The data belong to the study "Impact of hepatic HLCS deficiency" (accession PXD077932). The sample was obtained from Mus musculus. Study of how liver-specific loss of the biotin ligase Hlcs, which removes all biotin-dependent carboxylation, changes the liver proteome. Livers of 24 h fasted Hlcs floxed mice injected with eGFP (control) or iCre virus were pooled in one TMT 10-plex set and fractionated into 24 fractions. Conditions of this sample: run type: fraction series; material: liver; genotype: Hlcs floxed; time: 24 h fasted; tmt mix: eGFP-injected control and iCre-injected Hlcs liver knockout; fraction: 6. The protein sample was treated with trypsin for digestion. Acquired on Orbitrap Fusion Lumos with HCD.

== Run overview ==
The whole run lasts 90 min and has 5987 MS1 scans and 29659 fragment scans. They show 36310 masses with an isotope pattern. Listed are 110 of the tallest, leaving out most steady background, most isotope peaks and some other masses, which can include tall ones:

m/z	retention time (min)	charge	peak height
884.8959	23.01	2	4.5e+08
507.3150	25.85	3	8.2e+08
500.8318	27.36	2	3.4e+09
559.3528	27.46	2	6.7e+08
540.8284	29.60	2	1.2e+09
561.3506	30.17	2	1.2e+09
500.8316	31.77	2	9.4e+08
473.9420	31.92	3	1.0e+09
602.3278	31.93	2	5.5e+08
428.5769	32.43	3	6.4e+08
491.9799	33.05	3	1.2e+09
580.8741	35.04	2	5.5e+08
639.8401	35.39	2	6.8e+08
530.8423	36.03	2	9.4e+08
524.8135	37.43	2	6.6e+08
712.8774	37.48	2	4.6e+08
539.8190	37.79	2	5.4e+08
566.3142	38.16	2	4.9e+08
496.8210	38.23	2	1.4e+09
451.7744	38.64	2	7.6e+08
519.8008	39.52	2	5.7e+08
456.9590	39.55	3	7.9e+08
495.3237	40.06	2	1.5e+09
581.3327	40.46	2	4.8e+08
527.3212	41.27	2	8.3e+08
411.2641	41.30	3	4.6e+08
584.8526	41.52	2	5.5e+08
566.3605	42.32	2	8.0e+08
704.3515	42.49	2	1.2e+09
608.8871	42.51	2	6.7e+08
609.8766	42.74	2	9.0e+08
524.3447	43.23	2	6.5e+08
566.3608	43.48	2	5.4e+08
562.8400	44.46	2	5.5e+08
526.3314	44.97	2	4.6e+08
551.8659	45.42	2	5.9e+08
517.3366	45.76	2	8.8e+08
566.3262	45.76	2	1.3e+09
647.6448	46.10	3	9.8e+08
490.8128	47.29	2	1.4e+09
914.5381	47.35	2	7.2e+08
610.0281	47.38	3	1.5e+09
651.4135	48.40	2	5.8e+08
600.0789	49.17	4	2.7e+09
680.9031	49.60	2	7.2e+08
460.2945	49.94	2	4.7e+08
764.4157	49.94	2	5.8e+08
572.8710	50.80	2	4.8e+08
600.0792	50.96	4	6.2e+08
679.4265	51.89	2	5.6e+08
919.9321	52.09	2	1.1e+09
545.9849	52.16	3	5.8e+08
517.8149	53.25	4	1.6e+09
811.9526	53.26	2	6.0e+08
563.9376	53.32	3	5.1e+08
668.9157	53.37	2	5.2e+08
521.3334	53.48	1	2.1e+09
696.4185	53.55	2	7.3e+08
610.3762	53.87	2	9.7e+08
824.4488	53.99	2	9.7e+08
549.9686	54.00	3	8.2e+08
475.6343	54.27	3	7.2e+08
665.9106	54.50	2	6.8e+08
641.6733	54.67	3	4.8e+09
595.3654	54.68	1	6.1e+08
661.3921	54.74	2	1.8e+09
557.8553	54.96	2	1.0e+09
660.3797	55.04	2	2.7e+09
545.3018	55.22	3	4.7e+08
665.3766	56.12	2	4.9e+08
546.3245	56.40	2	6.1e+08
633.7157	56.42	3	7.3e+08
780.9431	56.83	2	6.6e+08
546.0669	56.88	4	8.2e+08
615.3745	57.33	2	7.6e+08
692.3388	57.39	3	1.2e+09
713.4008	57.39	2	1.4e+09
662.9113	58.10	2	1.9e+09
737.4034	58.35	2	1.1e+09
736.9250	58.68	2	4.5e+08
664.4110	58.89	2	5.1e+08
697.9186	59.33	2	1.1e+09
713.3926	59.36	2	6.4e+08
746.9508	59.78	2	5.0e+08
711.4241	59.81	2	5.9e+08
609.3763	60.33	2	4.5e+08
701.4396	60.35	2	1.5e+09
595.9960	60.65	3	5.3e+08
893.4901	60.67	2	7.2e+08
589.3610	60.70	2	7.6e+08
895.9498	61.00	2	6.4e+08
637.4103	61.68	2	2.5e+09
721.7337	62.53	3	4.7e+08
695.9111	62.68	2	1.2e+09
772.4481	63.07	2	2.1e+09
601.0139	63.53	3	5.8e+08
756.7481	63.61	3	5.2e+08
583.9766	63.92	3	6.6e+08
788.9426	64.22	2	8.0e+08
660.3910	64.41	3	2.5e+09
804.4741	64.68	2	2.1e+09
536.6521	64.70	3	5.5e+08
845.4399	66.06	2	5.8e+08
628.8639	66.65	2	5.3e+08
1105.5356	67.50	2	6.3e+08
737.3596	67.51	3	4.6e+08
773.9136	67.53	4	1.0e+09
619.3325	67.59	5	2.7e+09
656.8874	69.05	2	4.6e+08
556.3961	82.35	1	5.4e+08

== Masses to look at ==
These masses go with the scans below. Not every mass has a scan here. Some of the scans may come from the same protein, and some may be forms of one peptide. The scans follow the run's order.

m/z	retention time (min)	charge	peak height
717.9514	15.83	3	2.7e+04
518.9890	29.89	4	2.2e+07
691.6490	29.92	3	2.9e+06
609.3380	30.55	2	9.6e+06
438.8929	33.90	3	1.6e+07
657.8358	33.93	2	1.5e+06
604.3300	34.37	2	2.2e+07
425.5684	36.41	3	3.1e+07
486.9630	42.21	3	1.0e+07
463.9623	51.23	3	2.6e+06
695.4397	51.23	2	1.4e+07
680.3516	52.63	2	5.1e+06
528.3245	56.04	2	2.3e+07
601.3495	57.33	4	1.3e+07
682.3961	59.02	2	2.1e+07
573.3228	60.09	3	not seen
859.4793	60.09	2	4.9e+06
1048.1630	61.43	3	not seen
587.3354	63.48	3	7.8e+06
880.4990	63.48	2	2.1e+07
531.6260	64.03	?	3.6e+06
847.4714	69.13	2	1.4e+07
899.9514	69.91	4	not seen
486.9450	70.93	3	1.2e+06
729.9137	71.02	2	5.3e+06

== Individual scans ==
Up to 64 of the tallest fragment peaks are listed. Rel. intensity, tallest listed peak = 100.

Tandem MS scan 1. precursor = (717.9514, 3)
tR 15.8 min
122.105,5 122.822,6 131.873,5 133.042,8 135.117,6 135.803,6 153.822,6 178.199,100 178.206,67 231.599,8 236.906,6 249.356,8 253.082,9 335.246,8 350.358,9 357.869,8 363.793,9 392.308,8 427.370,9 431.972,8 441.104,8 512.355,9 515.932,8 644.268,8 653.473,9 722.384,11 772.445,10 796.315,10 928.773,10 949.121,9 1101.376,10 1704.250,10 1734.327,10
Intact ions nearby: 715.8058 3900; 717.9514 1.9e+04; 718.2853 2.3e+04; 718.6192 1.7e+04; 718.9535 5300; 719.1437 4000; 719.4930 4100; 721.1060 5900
Match: no confident match

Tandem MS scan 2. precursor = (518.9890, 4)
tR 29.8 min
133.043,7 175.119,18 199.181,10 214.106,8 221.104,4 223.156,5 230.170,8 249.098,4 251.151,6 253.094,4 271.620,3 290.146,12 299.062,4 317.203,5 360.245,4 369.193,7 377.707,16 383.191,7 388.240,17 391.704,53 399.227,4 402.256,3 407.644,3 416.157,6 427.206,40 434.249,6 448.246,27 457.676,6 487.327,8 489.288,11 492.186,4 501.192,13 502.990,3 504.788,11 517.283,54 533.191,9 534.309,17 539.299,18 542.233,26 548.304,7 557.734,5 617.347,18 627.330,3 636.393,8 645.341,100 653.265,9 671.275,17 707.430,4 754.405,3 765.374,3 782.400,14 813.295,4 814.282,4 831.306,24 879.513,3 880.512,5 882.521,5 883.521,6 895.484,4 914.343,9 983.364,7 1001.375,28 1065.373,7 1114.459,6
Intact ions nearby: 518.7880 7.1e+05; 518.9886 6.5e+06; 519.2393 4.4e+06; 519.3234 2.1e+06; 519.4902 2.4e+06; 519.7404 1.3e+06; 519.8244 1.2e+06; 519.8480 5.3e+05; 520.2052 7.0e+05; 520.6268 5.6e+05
Match: (tmt)-SAEQHLISM(ox)C(cam)EDHDR (near certain, 99%)
Labelled peaks: 175.12 y1; 290.15 y2; 427.21 y3; 214.11 y3++; 542.23 y4; 271.62 y4++; 671.28 y5; 831.31 y6; 416.16 y6++; 1065.37 y8; 533.19 y8++; 317.20 b1; 388.24 b2; 517.28 b3; 645.34 b4; 782.40 b5; 391.70 b5++; 895.48 b6; 448.25 b6++; 504.79 b7++; 548.30 b8++; 653.27 y5-H2O; 813.30 y6-H2O; 814.28 y6-NH3; 407.64 y6-NH3++; 914.34 y7-CH4SO; 1001.38 y8-CH4SO; 501.19 y8-CH4SO++; 1114.46 y9-CH4SO; 627.33 b4-H2O; 765.37 b5-NH3; 383.19 b5-NH3++; 539.30 b8-H2O++; 360.25 a2; 489.29 a3; 617.35 a4; 754.41 a5; 502.99 precursor-CH4SO++++; 223.16 int. HL-CO; 251.15 int. HL; 253.09 int. DH; 133.04 imm. C(cam); 230.17 intact tag

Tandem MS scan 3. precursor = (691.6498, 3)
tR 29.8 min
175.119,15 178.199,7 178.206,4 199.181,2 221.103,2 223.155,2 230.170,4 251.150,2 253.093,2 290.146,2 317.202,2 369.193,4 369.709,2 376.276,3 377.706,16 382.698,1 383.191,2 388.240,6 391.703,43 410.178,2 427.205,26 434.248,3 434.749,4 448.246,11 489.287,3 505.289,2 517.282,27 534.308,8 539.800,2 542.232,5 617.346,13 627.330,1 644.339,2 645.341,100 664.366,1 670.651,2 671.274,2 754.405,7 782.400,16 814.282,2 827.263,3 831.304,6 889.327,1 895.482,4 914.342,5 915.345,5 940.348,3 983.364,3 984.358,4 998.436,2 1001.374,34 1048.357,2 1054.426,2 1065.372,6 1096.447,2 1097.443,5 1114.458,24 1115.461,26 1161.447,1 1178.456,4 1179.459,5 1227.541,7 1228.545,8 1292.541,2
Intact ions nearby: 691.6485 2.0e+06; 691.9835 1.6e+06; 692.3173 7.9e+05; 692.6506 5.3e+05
Same neutral mass as scan 2, at another charge and at about the same time. Recurring here: scan 2's b6++, y1, y2, y3, y4, y5, y6 and y8.
Match: (tmt)-SAEQHLISM(ox)C(cam)EDHDR (near certain, 99%)
Labelled peaks: 175.12 y1; 290.15 y2; 427.21 y3; 542.23 y4; 671.27 y5; 831.30 y6; 1065.37 y8; 1178.46 y9; 317.20 b1; 388.24 b2; 517.28 b3; 645.34 b4; 782.40 b5; 391.70 b5++; 895.48 b6; 448.25 b6++; 410.18 y3-NH3; 814.28 y6-NH3; 914.34 y7-CH4SO; 1001.37 y8-CH4SO; 1114.46 y9-CH4SO; 1227.54 y10-CH4SO; 627.33 b4-H2O; 382.70 b5-H2O++; 383.19 b5-NH3++; 489.29 a3; 617.35 a4; 754.41 a5; 223.16 int. HL-CO; 251.15 int. HL; 253.09 int. DH; 230.17 intact tag; 915.35 y7-CH4SO M+1; 1115.46 y9-CH4SO M+1; 1179.46 y9 M+1; 1228.55 y10-CH4SO M+1

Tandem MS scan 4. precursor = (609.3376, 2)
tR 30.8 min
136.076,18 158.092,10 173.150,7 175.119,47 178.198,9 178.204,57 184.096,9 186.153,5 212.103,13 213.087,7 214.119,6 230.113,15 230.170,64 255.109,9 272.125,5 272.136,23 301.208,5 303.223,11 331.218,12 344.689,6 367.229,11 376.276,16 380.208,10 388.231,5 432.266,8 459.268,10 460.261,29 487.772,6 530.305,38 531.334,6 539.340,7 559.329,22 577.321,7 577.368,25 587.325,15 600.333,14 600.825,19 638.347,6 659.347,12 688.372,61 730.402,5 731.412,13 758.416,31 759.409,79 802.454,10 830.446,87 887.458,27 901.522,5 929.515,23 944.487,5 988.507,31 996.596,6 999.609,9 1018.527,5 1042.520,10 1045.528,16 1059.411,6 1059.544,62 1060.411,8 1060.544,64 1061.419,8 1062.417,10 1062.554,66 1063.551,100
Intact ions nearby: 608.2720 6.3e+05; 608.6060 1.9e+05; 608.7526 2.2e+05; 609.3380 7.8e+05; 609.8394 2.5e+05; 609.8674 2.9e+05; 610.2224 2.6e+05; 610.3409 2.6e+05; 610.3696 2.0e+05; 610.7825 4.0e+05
Match: (tmt)-TEVEAAVNR (near certain, 99%)
Labelled peaks: 175.12 y1; 388.23 y3; 459.27 y4; 530.31 y5; 659.35 y6; 758.42 y7; 887.46 y8; 331.22 b1; 460.26 b2; 559.33 b3; 688.37 b4; 759.41 b5; 830.45 b6; 929.52 b7; 158.09 y1-NH3; 272.14 y2-NH3; 303.22 a1; 432.27 a2; 531.33 a3; 731.41 a5; 802.45 a6; 901.52 a7; 600.33 precursor-H2O++; 600.83 precursor-NH3++; 214.12 int. VN; 272.13 int. EAA; 230.17 intact tag

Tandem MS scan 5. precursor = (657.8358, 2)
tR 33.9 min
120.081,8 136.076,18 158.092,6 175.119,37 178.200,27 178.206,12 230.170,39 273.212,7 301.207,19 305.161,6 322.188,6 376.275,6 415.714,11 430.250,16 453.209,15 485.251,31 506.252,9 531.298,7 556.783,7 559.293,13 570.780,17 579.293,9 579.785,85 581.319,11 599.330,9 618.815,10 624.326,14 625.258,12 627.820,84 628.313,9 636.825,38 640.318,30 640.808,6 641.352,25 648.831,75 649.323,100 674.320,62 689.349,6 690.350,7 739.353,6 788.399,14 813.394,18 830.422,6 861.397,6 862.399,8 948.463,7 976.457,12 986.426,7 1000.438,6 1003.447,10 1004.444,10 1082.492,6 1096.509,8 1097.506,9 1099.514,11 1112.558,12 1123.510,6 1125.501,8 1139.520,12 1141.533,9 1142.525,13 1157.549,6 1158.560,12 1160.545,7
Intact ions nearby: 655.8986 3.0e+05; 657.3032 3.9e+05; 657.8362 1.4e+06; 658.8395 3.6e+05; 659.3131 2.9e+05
Match: (tmt)-AEEDRYFR (near certain, 99%)
Labelled peaks: 175.12 y1; 322.19 y2; 485.25 y3; 641.35 y4; 301.21 b1; 430.25 b2; 559.29 b3; 674.32 b4; 830.42 b5; 415.71 b5++; 570.78 b7++; 158.09 y1-NH3; 305.16 y2-NH3; 624.33 y4-NH3; 739.35 y5-NH3; 813.39 b5-NH3; 976.46 b6-NH3; 273.21 a1; 531.30 a3; 648.83 precursor-H2O++; 649.32 precursor-NH3++; 120.08 imm. F; 136.08 imm. Y; 230.17 intact tag

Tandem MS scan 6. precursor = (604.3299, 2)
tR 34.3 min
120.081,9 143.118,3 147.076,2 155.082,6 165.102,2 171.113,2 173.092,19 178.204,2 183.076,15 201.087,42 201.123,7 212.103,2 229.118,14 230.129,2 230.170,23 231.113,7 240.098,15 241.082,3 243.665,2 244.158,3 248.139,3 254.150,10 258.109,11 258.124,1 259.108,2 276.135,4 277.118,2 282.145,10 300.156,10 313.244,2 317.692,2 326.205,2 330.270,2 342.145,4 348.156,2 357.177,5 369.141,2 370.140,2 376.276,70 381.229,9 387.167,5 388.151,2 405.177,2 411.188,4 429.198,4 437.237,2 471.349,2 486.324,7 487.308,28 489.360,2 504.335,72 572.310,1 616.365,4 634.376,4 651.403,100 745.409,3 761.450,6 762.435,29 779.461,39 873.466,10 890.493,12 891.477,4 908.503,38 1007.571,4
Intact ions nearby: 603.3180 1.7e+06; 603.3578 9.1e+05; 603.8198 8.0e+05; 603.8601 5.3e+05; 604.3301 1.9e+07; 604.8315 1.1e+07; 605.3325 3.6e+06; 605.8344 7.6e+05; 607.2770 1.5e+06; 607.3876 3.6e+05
Match: EAVEQFQK(tmt) (near certain, 99%)
Labelled peaks: 376.28 y1; 504.34 y2; 651.40 y3; 779.46 y4; 908.50 y5; 1007.57 y6; 201.09 b2; 300.16 b3; 429.20 b4; 486.32 y2-H2O; 487.31 y2-NH3; 634.38 y3-NH3; 761.45 y4-H2O; 762.44 y4-NH3; 890.49 y5-H2O; 891.48 y5-NH3; 183.08 b2-H2O; 282.15 b3-H2O; 411.19 b4-H2O; 173.09 a2; 143.12 int. AV-CO; 171.11 int. AV; 201.12 int. VE-CO; 229.12 int. VE; 240.10 int. EQ-H2O; 248.14 int. QF-CO; 258.11 int. EQ; 276.14 int. QF; 357.18 int. VEQ; 387.17 int. EQF-H2O; 405.18 int. EQF; 120.08 imm. F; 230.17 intact tag

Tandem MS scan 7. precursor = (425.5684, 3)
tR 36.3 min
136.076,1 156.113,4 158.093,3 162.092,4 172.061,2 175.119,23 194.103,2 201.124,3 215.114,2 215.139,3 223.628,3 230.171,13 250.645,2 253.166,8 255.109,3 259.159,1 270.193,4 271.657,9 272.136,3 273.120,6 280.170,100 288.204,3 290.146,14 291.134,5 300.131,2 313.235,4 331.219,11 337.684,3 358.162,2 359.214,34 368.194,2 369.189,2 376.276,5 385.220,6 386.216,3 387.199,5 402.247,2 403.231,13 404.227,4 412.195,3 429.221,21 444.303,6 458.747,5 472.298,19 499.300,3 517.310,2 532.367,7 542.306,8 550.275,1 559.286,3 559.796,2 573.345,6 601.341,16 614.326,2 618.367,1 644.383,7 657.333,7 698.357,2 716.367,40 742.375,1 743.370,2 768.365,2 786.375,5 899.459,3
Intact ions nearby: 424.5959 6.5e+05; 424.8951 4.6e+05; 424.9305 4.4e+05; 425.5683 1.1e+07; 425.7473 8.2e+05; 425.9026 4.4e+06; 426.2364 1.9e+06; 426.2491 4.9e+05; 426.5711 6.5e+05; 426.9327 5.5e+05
Match: (tmt)-ELEDLRDR (near certain, 99%)
Labelled peaks: 175.12 y1; 290.15 y2; 223.63 y3++; 280.17 y4++; 337.68 y5++; 458.75 y7++; 359.21 b1; 472.30 b2; 601.34 b3; 716.37 b4; 158.09 y1-NH3; 272.14 y2-H2O; 273.12 y2-NH3; 429.22 y3-NH3; 215.11 y3-NH3++; 542.31 y4-NH3; 271.66 y4-NH3++; 657.33 y5-NH3; 786.38 y6-NH3; 899.46 y7-NH3; 698.36 b4-H2O; 331.22 a1; 444.30 a2; 573.35 a3; 270.19 int. LR; 358.16 int. LED; 385.22 int. DLR; 230.17 intact tag

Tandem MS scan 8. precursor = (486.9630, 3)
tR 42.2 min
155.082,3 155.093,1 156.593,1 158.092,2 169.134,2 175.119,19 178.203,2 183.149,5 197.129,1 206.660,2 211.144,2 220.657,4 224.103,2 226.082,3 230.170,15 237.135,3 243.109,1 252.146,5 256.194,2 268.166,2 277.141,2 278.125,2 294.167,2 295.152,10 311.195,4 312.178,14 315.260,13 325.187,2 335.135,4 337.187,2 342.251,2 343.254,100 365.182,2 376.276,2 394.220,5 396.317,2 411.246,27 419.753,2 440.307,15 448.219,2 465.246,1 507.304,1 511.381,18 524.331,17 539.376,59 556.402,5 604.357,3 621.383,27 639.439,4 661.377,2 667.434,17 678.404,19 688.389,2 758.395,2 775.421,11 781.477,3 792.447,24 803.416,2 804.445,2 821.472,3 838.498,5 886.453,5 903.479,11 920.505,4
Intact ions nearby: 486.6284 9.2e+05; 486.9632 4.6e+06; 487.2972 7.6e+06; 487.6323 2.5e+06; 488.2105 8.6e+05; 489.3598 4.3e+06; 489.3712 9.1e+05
Match: (tmt)-LPVQNGPIVHR (near certain, 99%)
Labelled peaks: 175.12 y1; 312.18 y2; 156.59 y2++; 411.25 y3; 524.33 y4; 621.38 y5; 311.20 y5++; 678.40 y6; 792.45 y7; 920.51 y8; 343.25 b1; 440.31 b2; 539.38 b3; 667.43 b4; 781.48 b5; 838.50 b6; 158.09 y1-NH3; 294.17 y2-H2O; 295.15 y2-NH3; 394.22 y3-NH3; 507.30 y4-NH3; 604.36 y5-NH3; 661.38 y6-NH3; 775.42 y7-NH3; 903.48 y8-NH3; 821.47 b6-NH3; 315.26 a1; 511.38 a3; 639.44 a4; 155.08 int. GP; 169.13 int. PV-CO; 183.15 int. PI-CO; 197.13 int. PV; 211.14 int. PI; 237.14 int. VH; 243.11 int. QN; 268.17 int. GPI; 325.19 int. PVQ; 230.17 intact tag

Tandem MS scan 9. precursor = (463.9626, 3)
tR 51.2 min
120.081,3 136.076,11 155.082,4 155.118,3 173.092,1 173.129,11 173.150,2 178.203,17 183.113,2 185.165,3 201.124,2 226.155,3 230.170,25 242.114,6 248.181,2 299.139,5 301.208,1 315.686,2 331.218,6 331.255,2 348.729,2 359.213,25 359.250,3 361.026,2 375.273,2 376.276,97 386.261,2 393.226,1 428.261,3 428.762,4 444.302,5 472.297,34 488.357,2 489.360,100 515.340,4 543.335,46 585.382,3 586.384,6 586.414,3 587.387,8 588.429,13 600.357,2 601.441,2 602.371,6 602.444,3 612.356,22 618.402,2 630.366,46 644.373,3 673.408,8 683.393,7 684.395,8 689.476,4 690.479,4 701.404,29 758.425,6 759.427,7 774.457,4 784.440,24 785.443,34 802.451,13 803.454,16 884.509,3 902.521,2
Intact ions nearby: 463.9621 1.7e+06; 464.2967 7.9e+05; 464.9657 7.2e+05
Match: (tmt)-ELASATVIK(tmt) (near certain, 99%)
Labelled peaks: 376.28 y1; 489.36 y2; 588.43 y3; 689.48 y4; 359.21 b1; 472.30 b2; 543.34 b3; 630.37 b4; 701.40 b5; 802.45 b6; 359.25 y1-NH3; 612.36 b4-H2O; 683.39 b5-H2O; 784.44 b6-H2O; 331.22 a1; 444.30 a2; 515.34 a3; 602.37 a4; 673.41 a5; 774.46 a6; 155.08 int. AT-H2O; 173.09 int. AT; 173.13 int. TV-CO; 183.11 int. TV-H2O; 201.12 int. TV; 230.17 intact tag

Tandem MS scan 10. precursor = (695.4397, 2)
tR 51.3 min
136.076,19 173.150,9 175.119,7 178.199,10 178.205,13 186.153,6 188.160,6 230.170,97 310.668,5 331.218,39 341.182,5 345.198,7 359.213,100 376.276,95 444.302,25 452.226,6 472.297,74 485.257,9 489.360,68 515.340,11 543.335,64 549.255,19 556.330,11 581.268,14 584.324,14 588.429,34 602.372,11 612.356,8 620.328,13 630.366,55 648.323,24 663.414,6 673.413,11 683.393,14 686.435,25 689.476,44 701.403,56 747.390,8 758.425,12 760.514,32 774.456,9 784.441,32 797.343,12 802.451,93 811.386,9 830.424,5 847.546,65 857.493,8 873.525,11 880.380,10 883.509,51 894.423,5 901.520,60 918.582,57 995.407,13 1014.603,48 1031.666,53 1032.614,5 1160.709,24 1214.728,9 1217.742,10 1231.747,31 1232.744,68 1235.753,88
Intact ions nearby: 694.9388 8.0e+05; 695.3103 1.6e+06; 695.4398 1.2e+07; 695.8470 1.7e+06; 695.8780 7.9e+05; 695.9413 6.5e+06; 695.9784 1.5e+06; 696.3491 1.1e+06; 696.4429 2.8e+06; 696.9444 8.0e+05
Same neutral mass as scan 9, at another charge and at about the same time. Recurring here: that scan's b3, b4, b5, b6, y1, y2, y3 and y4.
Match: (tmt)-ELASATVIK(tmt) (near certain, 99%)
Labelled peaks: 376.28 y1; 489.36 y2; 588.43 y3; 689.48 y4; 760.51 y5; 847.55 y6; 918.58 y7; 1031.67 y8; 359.21 b1; 472.30 b2; 543.34 b3; 630.37 b4; 701.40 b5; 802.45 b6; 901.52 b7; 1014.60 b8; 612.36 b4-H2O; 683.39 b5-H2O; 784.44 b6-H2O; 883.51 b7-H2O; 331.22 a1; 444.30 a2; 515.34 a3; 602.37 a4; 673.41 a5; 774.46 a6; 873.53 a7; 686.44 precursor-H2O++; 230.17 intact tag

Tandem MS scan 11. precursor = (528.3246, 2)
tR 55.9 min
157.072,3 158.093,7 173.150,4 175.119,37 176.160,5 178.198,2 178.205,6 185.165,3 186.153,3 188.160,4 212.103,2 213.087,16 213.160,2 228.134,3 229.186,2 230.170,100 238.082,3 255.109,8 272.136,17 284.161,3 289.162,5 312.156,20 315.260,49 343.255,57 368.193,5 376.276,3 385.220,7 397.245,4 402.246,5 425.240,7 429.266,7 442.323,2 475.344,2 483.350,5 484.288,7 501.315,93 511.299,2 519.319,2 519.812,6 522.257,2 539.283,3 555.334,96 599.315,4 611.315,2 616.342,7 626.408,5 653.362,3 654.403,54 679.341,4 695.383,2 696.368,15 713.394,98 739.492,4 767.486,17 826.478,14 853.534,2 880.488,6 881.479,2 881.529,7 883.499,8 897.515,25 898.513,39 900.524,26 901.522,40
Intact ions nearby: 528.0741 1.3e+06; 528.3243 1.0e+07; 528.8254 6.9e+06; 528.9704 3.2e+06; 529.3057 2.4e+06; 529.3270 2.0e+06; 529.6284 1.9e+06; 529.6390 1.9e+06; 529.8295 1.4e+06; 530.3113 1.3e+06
Match: (tmt)-LPDVLNR (near certain, 99%)
Labelled peaks: 175.12 y1; 289.16 y2; 402.25 y3; 501.32 y4; 616.34 y5; 713.39 y6; 343.26 b1; 555.33 b3; 654.40 b4; 767.49 b5; 881.53 b6; 158.09 y1-NH3; 272.14 y2-NH3; 385.22 y3-NH3; 484.29 y4-NH3; 599.32 y5-NH3; 695.38 y6-H2O; 696.37 y6-NH3; 315.26 a1; 626.41 a4; 739.49 a5; 853.53 a6; 519.32 precursor-H2O++; 519.81 precursor-NH3++; 185.17 int. VL-CO; 213.09 int. PD; 213.16 int. VL; 228.13 int. LN; 312.16 int. PDV; 425.24 int. PDVL; 539.28 int. PDVLN; 230.17 intact tag

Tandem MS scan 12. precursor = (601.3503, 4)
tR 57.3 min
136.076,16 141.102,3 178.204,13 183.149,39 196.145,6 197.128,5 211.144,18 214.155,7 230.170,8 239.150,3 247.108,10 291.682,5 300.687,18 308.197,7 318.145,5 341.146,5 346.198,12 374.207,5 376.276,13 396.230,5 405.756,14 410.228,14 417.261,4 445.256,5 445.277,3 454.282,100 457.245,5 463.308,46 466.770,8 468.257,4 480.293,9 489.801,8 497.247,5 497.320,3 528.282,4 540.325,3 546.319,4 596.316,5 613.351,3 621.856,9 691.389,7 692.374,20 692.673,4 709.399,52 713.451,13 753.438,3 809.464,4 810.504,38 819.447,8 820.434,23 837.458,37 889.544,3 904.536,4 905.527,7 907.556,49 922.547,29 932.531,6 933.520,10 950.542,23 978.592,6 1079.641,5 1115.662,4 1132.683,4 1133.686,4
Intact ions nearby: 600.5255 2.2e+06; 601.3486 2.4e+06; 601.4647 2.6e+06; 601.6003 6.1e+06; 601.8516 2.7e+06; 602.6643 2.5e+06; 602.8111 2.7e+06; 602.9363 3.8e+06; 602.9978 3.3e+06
Match: QLVRPDQLPIYTAPPLHSK(tmt) (near certain, 99%)
Labelled peaks: 376.28 y1; 463.31 y2; 300.69 y3++; 713.45 y4; 810.50 y5; 405.76 y5++; 907.56 y6; 454.28 y6++; 978.59 y7; 489.80 y7++; 1079.64 y8; 540.33 y8++; 621.86 y9++; 497.32 b4; 709.40 b6; 837.46 b7; 950.54 b8; 291.68 y3-H2O++; 889.54 y6-H2O; 445.28 y6-H2O++; 480.29 b4-NH3; 691.39 b6-H2O; 692.37 b6-NH3; 346.20 b6-H2O++; 819.45 b7-H2O; 820.43 b7-NH3; 410.23 b7-H2O++; 932.53 b8-H2O; 933.52 b8-NH3; 466.77 b8-H2O++; 214.16 a2; 809.46 a7; 922.55 a8; 183.15 int. LP-CO; 211.14 int. LP; 308.20 int. PPL; 341.15 int. PDQ; 374.21 int. PIY; 445.26 int. PPLH; 468.26 int. VRPD; 497.25 int. RPDQ; 136.08 imm. Y; 230.17 intact tag

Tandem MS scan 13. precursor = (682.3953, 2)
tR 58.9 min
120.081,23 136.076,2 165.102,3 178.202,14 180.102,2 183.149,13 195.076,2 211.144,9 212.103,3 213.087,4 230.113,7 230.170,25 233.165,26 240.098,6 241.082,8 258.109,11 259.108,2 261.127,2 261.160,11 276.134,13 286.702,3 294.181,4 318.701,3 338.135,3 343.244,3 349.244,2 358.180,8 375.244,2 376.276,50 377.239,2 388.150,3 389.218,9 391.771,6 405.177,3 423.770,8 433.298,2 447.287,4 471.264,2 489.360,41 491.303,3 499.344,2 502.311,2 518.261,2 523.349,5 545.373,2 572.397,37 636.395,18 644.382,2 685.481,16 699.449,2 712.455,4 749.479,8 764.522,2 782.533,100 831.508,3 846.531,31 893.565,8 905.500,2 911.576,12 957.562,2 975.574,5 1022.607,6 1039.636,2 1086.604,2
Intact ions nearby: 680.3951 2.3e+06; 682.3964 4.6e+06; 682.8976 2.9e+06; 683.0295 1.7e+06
Match: LFQEPLM(ox)LK(tmt) (near certain, 99%)
Labelled peaks: 376.28 y1; 489.36 y2; 636.40 y3; 749.48 y4; 375.24 y4++; 846.53 y5; 423.77 y5++; 975.57 y6; 261.16 b2; 389.22 b3; 518.26 b4; 572.40 y3-CH4SO; 685.48 y4-CH4SO; 343.24 y4-CH4SO++; 782.53 y5-CH4SO; 391.77 y5-CH4SO++; 911.58 y6-CH4SO; 957.56 y6-H2O; 1039.64 y7-CH4SO; 1086.60 y7-NH3; 233.17 a2; 358.18 int. PLM(ox); 405.18 int. FQE; 471.26 int. PLM(ox)L; 120.08 imm. F; 230.17 intact tag

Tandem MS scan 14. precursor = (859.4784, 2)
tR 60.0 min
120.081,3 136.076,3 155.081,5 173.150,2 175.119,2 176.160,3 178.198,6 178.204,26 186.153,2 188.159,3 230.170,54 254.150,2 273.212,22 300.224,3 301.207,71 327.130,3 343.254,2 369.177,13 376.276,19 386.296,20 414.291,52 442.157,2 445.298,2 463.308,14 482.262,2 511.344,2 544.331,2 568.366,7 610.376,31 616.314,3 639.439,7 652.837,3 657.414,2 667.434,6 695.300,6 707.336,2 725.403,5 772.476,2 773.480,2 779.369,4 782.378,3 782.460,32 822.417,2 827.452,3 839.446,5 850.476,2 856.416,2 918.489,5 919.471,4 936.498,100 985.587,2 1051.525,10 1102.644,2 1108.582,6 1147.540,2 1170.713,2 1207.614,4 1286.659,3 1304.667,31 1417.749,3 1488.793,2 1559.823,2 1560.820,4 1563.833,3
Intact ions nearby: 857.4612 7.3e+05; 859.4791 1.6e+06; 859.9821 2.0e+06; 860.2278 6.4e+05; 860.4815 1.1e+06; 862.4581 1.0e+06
Match: (tmt)-ALPGVDPNDFSK(tmt) (near certain, 99%)
Labelled peaks: 376.28 y1; 463.31 y2; 610.38 y3; 725.40 y4; 839.45 y5; 936.50 y6; 1051.53 y7; 1207.61 y9; 1304.67 y10; 652.84 y10++; 1417.75 y11; 301.21 b1; 414.29 b2; 511.34 b3; 568.37 b4; 667.43 b5; 782.46 b6; 1108.58 b9; 445.30 y2-H2O; 822.42 y5-NH3; 918.49 y6-H2O; 919.47 y6-NH3; 1286.66 y10-H2O; 273.21 a1; 386.30 a2; 639.44 a5; 850.48 precursor-H2O++; 155.08 int. PG; 254.15 int. PGV; 327.13 int. DPN; 369.18 int. PGVD; 442.16 int. DPND; 120.08 imm. F; 230.17 intact tag

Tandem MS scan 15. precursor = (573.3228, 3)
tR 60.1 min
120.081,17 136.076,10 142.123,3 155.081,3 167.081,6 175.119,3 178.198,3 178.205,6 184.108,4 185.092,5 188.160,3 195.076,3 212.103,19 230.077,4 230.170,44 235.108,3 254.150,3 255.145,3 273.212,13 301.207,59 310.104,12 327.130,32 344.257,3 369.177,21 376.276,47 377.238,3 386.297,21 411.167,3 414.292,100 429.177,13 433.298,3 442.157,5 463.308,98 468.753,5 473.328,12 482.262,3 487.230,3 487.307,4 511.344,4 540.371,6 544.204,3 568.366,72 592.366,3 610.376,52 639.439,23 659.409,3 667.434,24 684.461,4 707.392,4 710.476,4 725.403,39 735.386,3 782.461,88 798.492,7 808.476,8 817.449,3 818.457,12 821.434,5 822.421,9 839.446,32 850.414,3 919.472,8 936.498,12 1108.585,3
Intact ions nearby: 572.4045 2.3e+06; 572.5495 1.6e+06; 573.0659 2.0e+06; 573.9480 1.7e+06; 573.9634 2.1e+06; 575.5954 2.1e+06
The same neutral mass as scan 14, at another charge and at about the same time. The peaks in common include scan 14's b6, b9, y1, y2, y3, y4, y5 and y6.
Match: (tmt)-ALPGVDPNDFSK(tmt) (near certain, 99%)
Labelled peaks: 376.28 y1; 463.31 y2; 610.38 y3; 725.40 y4; 839.45 y5; 936.50 y6; 468.75 y6++; 301.21 b1; 414.29 b2; 511.34 b3; 568.37 b4; 667.43 b5; 782.46 b6; 1108.59 b9; 592.37 y3-H2O; 707.39 y4-H2O; 821.43 y5-H2O; 822.42 y5-NH3; 919.47 y6-NH3; 273.21 a1; 386.30 a2; 540.37 a4; 639.44 a5; 155.08 int. PG; 184.11 int. PN-CO; 212.10 int. PN; 230.08 int. ND; 235.11 int. FS; 254.15 int. PGV; 327.13 int. DPN; 369.18 int. PGVD; 442.16 int. DPND; 120.08 imm. F; 230.17 intact tag

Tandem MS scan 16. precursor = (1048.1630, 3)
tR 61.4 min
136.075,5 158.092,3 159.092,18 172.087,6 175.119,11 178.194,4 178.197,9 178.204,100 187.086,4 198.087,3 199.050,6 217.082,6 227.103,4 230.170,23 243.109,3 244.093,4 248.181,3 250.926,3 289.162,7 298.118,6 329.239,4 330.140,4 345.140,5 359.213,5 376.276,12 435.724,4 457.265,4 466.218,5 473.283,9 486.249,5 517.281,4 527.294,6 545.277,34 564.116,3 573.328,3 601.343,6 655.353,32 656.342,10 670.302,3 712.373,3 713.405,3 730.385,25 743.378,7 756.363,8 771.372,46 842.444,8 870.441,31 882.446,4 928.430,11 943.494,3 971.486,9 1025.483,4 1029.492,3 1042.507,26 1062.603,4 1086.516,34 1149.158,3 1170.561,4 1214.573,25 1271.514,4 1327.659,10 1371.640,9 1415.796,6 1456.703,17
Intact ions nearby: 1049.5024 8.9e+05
Match: none found

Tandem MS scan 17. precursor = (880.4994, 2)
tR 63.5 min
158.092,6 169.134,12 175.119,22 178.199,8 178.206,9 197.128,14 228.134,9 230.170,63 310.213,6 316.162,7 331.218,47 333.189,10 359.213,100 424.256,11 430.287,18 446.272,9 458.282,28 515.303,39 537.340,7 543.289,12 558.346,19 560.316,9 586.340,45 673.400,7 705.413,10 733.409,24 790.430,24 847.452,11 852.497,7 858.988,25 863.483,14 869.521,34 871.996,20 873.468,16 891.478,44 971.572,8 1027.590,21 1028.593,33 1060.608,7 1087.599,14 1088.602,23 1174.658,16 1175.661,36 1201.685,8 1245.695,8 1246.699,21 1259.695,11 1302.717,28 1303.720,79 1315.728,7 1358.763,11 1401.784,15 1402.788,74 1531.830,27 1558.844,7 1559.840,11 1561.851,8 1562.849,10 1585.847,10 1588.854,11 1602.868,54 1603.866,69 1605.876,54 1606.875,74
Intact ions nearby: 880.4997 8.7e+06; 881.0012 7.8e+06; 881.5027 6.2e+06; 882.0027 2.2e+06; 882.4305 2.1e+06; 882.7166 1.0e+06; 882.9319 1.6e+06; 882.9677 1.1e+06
Match: (tmt)-EVGAFGTPVINLGTR (near certain, 99%)
Labelled peaks: 175.12 y1; 333.19 y3; 446.27 y4; 560.32 y5; 673.40 y6; 869.52 y8; 1027.59 y10; 1174.66 y11; 1245.70 y12; 1302.72 y13; 1401.78 y14; 359.21 b1; 458.28 b2; 515.30 b3; 586.34 b4; 733.41 b5; 790.43 b6; 891.48 b7; 1087.60 b9; 158.09 y1-NH3; 316.16 y3-NH3; 543.29 y5-NH3; 852.50 y8-NH3; 873.47 b7-H2O; 331.22 a1; 430.29 a2; 558.35 a4; 705.41 a5; 863.48 a7; 169.13 int. PV-CO; 197.13 int. PV; 228.13 int. IN; 310.21 int. PVI; 424.26 int. PVIN; 537.34 int. PVINL; 230.17 intact tag

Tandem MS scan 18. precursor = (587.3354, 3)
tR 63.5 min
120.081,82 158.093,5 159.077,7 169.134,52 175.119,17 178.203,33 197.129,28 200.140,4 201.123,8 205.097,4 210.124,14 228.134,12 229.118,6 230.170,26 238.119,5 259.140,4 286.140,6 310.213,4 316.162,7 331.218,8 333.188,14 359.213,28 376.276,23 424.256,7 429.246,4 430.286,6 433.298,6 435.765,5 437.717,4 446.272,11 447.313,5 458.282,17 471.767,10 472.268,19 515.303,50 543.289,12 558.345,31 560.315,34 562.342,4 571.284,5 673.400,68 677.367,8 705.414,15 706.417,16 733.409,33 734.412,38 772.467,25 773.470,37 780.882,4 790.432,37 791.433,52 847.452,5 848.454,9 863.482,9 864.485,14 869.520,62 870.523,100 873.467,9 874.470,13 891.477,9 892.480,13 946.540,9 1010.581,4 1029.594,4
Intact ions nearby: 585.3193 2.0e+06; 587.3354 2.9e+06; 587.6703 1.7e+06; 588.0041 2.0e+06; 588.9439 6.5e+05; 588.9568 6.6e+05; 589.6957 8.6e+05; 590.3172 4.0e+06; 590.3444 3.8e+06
Same neutral mass as scan 17, at another charge and at about the same time. Recurring here: scan 17's b6, b7, y1, y3, y4, y5, y6 and y8.
Match: (tmt)-EVGAFGTPVINLGTR (near certain, 99%)
Labelled peaks: 175.12 y1; 333.19 y3; 446.27 y4; 560.32 y5; 673.40 y6; 772.47 y7; 869.52 y8; 359.21 b1; 458.28 b2; 515.30 b3; 733.41 b5; 790.43 b6; 891.48 b7; 158.09 y1-NH3; 259.14 y2-NH3; 316.16 y3-NH3; 429.25 y4-NH3; 543.29 y5-NH3; 873.47 b7-H2O; 331.22 a1; 430.29 a2; 705.41 a5; 863.48 a7; 159.08 int. GT; 169.13 int. PV-CO; 197.13 int. PV; 200.14 int. IN-CO; 205.10 int. FG; 228.13 int. IN; 310.21 int. PVI; 424.26 int. PVIN; 120.08 imm. F; 230.17 intact tag

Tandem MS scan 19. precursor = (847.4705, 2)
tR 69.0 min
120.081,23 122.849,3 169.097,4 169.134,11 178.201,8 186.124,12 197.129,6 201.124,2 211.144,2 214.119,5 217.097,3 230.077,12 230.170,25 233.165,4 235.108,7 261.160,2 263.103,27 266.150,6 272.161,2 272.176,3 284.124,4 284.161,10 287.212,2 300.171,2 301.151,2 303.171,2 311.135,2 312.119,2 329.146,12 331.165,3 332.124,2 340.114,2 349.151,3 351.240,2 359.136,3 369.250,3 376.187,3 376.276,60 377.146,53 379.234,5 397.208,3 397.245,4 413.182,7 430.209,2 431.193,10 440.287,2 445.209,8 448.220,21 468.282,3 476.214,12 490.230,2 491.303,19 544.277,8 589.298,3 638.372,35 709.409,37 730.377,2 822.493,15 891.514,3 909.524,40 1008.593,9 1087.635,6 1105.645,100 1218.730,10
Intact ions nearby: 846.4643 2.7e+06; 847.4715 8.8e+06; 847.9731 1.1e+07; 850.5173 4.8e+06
Match: FDNVLPVSLAFDK(tmt) (near certain, 99%)
Labelled peaks: 376.28 y1; 491.30 y2; 638.37 y3; 709.41 y4; 822.49 y5; 909.52 y6; 1008.59 y7; 1105.65 y8; 1218.73 y9; 263.10 b2; 377.15 b3; 476.21 b4; 589.30 b5; 891.51 y6-H2O; 1087.64 y8-H2O; 359.14 b3-H2O; 235.11 a2; 349.15 a3; 448.22 a4; 169.13 int. PV-CO; 186.12 int. NV-CO; 197.13 int. PV; 201.12 int. SL; 211.14 int. LP; 214.12 int. NV; 230.08 int. DN; 266.15 int. PVS-H2O; 272.16 int. SLA; 284.16 int. PVS; 329.15 int. DNV; 397.25 int. LPVS; 468.28 int. PVSLA; 120.08 imm. F; 230.17 intact tag

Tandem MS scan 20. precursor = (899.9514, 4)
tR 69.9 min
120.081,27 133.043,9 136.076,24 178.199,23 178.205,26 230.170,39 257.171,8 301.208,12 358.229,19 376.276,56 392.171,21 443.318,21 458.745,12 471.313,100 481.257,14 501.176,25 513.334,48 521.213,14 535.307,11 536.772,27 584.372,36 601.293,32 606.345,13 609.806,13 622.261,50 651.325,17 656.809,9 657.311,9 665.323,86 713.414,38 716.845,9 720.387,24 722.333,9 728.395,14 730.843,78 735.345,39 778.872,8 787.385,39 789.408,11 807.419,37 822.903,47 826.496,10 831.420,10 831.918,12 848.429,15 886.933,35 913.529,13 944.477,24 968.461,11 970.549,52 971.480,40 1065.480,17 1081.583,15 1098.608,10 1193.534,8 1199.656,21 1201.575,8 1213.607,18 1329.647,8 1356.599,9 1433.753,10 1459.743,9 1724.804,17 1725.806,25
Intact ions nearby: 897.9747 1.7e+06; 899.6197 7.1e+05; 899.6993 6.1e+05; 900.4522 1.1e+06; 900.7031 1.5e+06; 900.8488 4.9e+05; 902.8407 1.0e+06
Match: (tmt)-AYAANSHQEQMLAQYVESFTQGSIEAHK(tmt) (near certain, 99%)
Labelled peaks: 376.28 y1; 513.33 y2; 257.17 y2++; 584.37 y3; 713.41 y4; 826.50 y5; 913.53 y6; 970.55 y7; 1098.61 y8; 1199.66 y9; 1433.75 y11; 301.21 b1; 535.31 b3; 606.35 b4; 720.39 b5; 807.42 b6; 944.48 b7; 536.77 b8++; 1201.58 b9; 601.29 b9++; 1329.65 b10; 665.32 b10++; 730.84 b11++; 787.39 b12++; 822.90 b13++; 886.93 b14++; 968.46 b15++; 1081.58 y8-NH3; 789.41 b6-H2O; 656.81 b10-NH3++; 722.33 b11-NH3++; 778.87 b12-NH3++; 120.08 imm. F; 136.08 imm. Y; 230.17 intact tag; 657.31 b10-NH3++ M+1
Probably co-isolated: (tmt)-AGLPC(cam)QDLEFVQFHPTGIYGAGC(cam)LITEGC(cam)R, 4+, precursor 899.69. Ions: 358.23 b2; 392.17 y3; 471.31 b3; 521.21 y4; 622.26 y5; 728.40 b5; 735.35 y6; 848.43 y7; 971.48 b7; 1065.48 y9; 1193.53 y11; 1213.61 b9; 1356.60 y12; 1459.74 b11; 1724.80 y16

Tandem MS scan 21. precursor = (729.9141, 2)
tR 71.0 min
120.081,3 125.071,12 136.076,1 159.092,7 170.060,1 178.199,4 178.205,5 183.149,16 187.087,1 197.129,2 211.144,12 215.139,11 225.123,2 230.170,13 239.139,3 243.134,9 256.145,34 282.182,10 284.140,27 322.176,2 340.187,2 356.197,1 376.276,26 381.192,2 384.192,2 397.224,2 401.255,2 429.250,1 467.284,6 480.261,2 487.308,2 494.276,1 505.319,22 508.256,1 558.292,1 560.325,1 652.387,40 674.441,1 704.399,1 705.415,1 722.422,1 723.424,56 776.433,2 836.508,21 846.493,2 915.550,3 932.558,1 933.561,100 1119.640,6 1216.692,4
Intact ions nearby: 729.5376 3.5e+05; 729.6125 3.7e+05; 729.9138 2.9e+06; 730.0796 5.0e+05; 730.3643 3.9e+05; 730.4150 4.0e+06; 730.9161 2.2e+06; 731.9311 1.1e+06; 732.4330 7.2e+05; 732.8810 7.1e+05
Match: ELPWPLAFEK(tmt) (near certain, 99%)
Labelled peaks: 376.28 y1; 505.32 y2; 652.39 y3; 723.42 y4; 836.51 y5; 933.56 y6; 467.28 y6++; 1119.64 y7; 560.33 y7++; 1216.69 y8; 243.13 b2; 340.19 b3; 487.31 y2-H2O; 705.42 y4-H2O; 915.55 y6-H2O; 225.12 b2-H2O; 322.18 b3-H2O; 508.26 b4-H2O; 215.14 a2; 183.15 int. LP-CO; 211.14 int. LP; 256.15 int. PW-CO; 282.18 int. PLA; 284.14 int. PW; 381.19 int. PWP; 397.22 int. LPW; 429.25 int. PLAF; 494.28 int. LPWP; 558.29 int. PLAFE; 120.08 imm. F; 159.09 imm. W; 230.17 intact tag

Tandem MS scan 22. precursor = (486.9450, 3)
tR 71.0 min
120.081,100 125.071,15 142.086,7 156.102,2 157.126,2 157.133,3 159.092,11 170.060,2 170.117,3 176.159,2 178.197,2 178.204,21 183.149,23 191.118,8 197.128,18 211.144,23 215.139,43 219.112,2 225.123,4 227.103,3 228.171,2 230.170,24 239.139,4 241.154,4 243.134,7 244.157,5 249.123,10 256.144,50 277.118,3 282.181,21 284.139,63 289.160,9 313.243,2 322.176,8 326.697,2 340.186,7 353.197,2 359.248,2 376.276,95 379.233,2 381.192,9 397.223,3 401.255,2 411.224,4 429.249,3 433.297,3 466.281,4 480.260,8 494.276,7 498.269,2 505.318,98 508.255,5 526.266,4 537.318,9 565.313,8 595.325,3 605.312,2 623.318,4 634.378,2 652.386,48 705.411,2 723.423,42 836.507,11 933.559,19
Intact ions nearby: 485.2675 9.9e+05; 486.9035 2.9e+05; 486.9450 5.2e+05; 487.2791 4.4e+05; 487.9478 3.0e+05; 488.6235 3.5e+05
Same neutral mass as scan 21, at another charge and at about the same time. The peaks in common include scan 21's b2, b3, y1, y2, y3, y4, y5 and y6.
Match: ELPWPLAFEK(tmt) (near certain, 99%)
Labelled peaks: 376.28 y1; 505.32 y2; 652.39 y3; 326.70 y3++; 723.42 y4; 836.51 y5; 933.56 y6; 243.13 b2; 340.19 b3; 526.27 b4; 623.32 b5; 359.25 y1-NH3; 244.16 y2-H2O++; 634.38 y3-H2O; 705.41 y4-H2O; 225.12 b2-H2O; 322.18 b3-H2O; 508.26 b4-H2O; 605.31 b5-H2O; 215.14 a2; 498.27 a4; 595.33 a5; 183.15 int. LP-CO; 191.12 int. AF-CO; 211.14 int. LP; 219.11 int. AF; 249.12 int. FE-CO; 256.14 int. PW-CO; 277.12 int. FE; 282.18 int. PLA; 284.14 int. PW; 381.19 int. PWP; 397.22 int. LPW; 429.25 int. PLAF; 494.28 int. LPWP; 565.31 int. PWPLA; 120.08 imm. F; 159.09 imm. W; 230.17 intact tag

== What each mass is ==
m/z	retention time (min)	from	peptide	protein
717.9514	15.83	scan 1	unassigned	-
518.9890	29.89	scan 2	(tmt)-SAEQHLISM(ox)C(cam)EDHDR	Gne
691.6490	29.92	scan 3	(tmt)-SAEQHLISM(ox)C(cam)EDHDR	Gne
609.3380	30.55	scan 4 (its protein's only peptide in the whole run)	(tmt)-TEVEAAVNR	Ftl1 (rests on one peptide)
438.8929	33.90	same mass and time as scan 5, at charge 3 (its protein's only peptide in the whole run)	(tmt)-AEEDRYFR	Atp5if1 (rests on one peptide)
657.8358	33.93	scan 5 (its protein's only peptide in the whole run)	(tmt)-AEEDRYFR	Atp5if1 (rests on one peptide)
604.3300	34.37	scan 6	EAVEQFQK(tmt)	Apoa4
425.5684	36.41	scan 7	(tmt)-ELEDLRDR	Apoa4
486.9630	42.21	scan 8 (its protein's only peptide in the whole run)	(tmt)-LPVQNGPIVHR	Synj2bp (rests on one peptide)
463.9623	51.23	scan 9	(tmt)-ELASATVIK(tmt)	Apool
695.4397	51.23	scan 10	(tmt)-ELASATVIK(tmt)	Apool
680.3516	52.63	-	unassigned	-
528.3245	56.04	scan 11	(tmt)-LPDVLNR	Gne
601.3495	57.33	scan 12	QLVRPDQLPIYTAPPLHSK(tmt)	Apool
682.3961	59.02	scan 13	LFQEPLM(ox)LK(tmt)	Ctsl
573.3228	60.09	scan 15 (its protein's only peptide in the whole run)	(tmt)-ALPGVDPNDFSK(tmt)	Psme4 (rests on one peptide)
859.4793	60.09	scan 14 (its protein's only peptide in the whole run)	(tmt)-ALPGVDPNDFSK(tmt)	Psme4 (rests on one peptide)
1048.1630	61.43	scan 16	unassigned	-
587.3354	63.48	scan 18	(tmt)-EVGAFGTPVINLGTR	Gne
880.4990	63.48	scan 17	(tmt)-EVGAFGTPVINLGTR	Gne
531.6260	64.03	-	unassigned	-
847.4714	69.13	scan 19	FDNVLPVSLAFDK(tmt)	Atg7
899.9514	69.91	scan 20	(tmt)-AYAANSHQEQMLAQYVESFTQGSIEAHK(tmt)	Dpp3
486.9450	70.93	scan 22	ELPWPLAFEK(tmt)	Dpp3
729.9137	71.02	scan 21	ELPWPLAFEK(tmt)	Dpp3

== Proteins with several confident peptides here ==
- Scans 2, 3, 11, 17 and 18: 3 peptides of Bifunctional UDP-N-acetylglucosamine 2-epimerase/N-acetylmannosamine kinase (Gne, Q91WG8). These scans cover residues 95-101, 163-177 and 307-321 of its 722 residues.
- Scans 6 and 7: 2 peptides of Apolipoprotein A-IV (Apoa4, P06728). These scans cover residues 44-51 and 105-112 of its 395 residues.
- Scans 9, 10 and 12: 2 peptides of MICOS complex subunit Mic27 (Apool, Q78IK4). These scans cover residues 34-52 and 223-231 of its 265 residues.
- Scans 20, 21 and 22: 2 peptides of Dipeptidyl peptidase 3 (Dpp3, Q99KK7). These scans cover residues 267-294 and 356-365 of its 738 residues.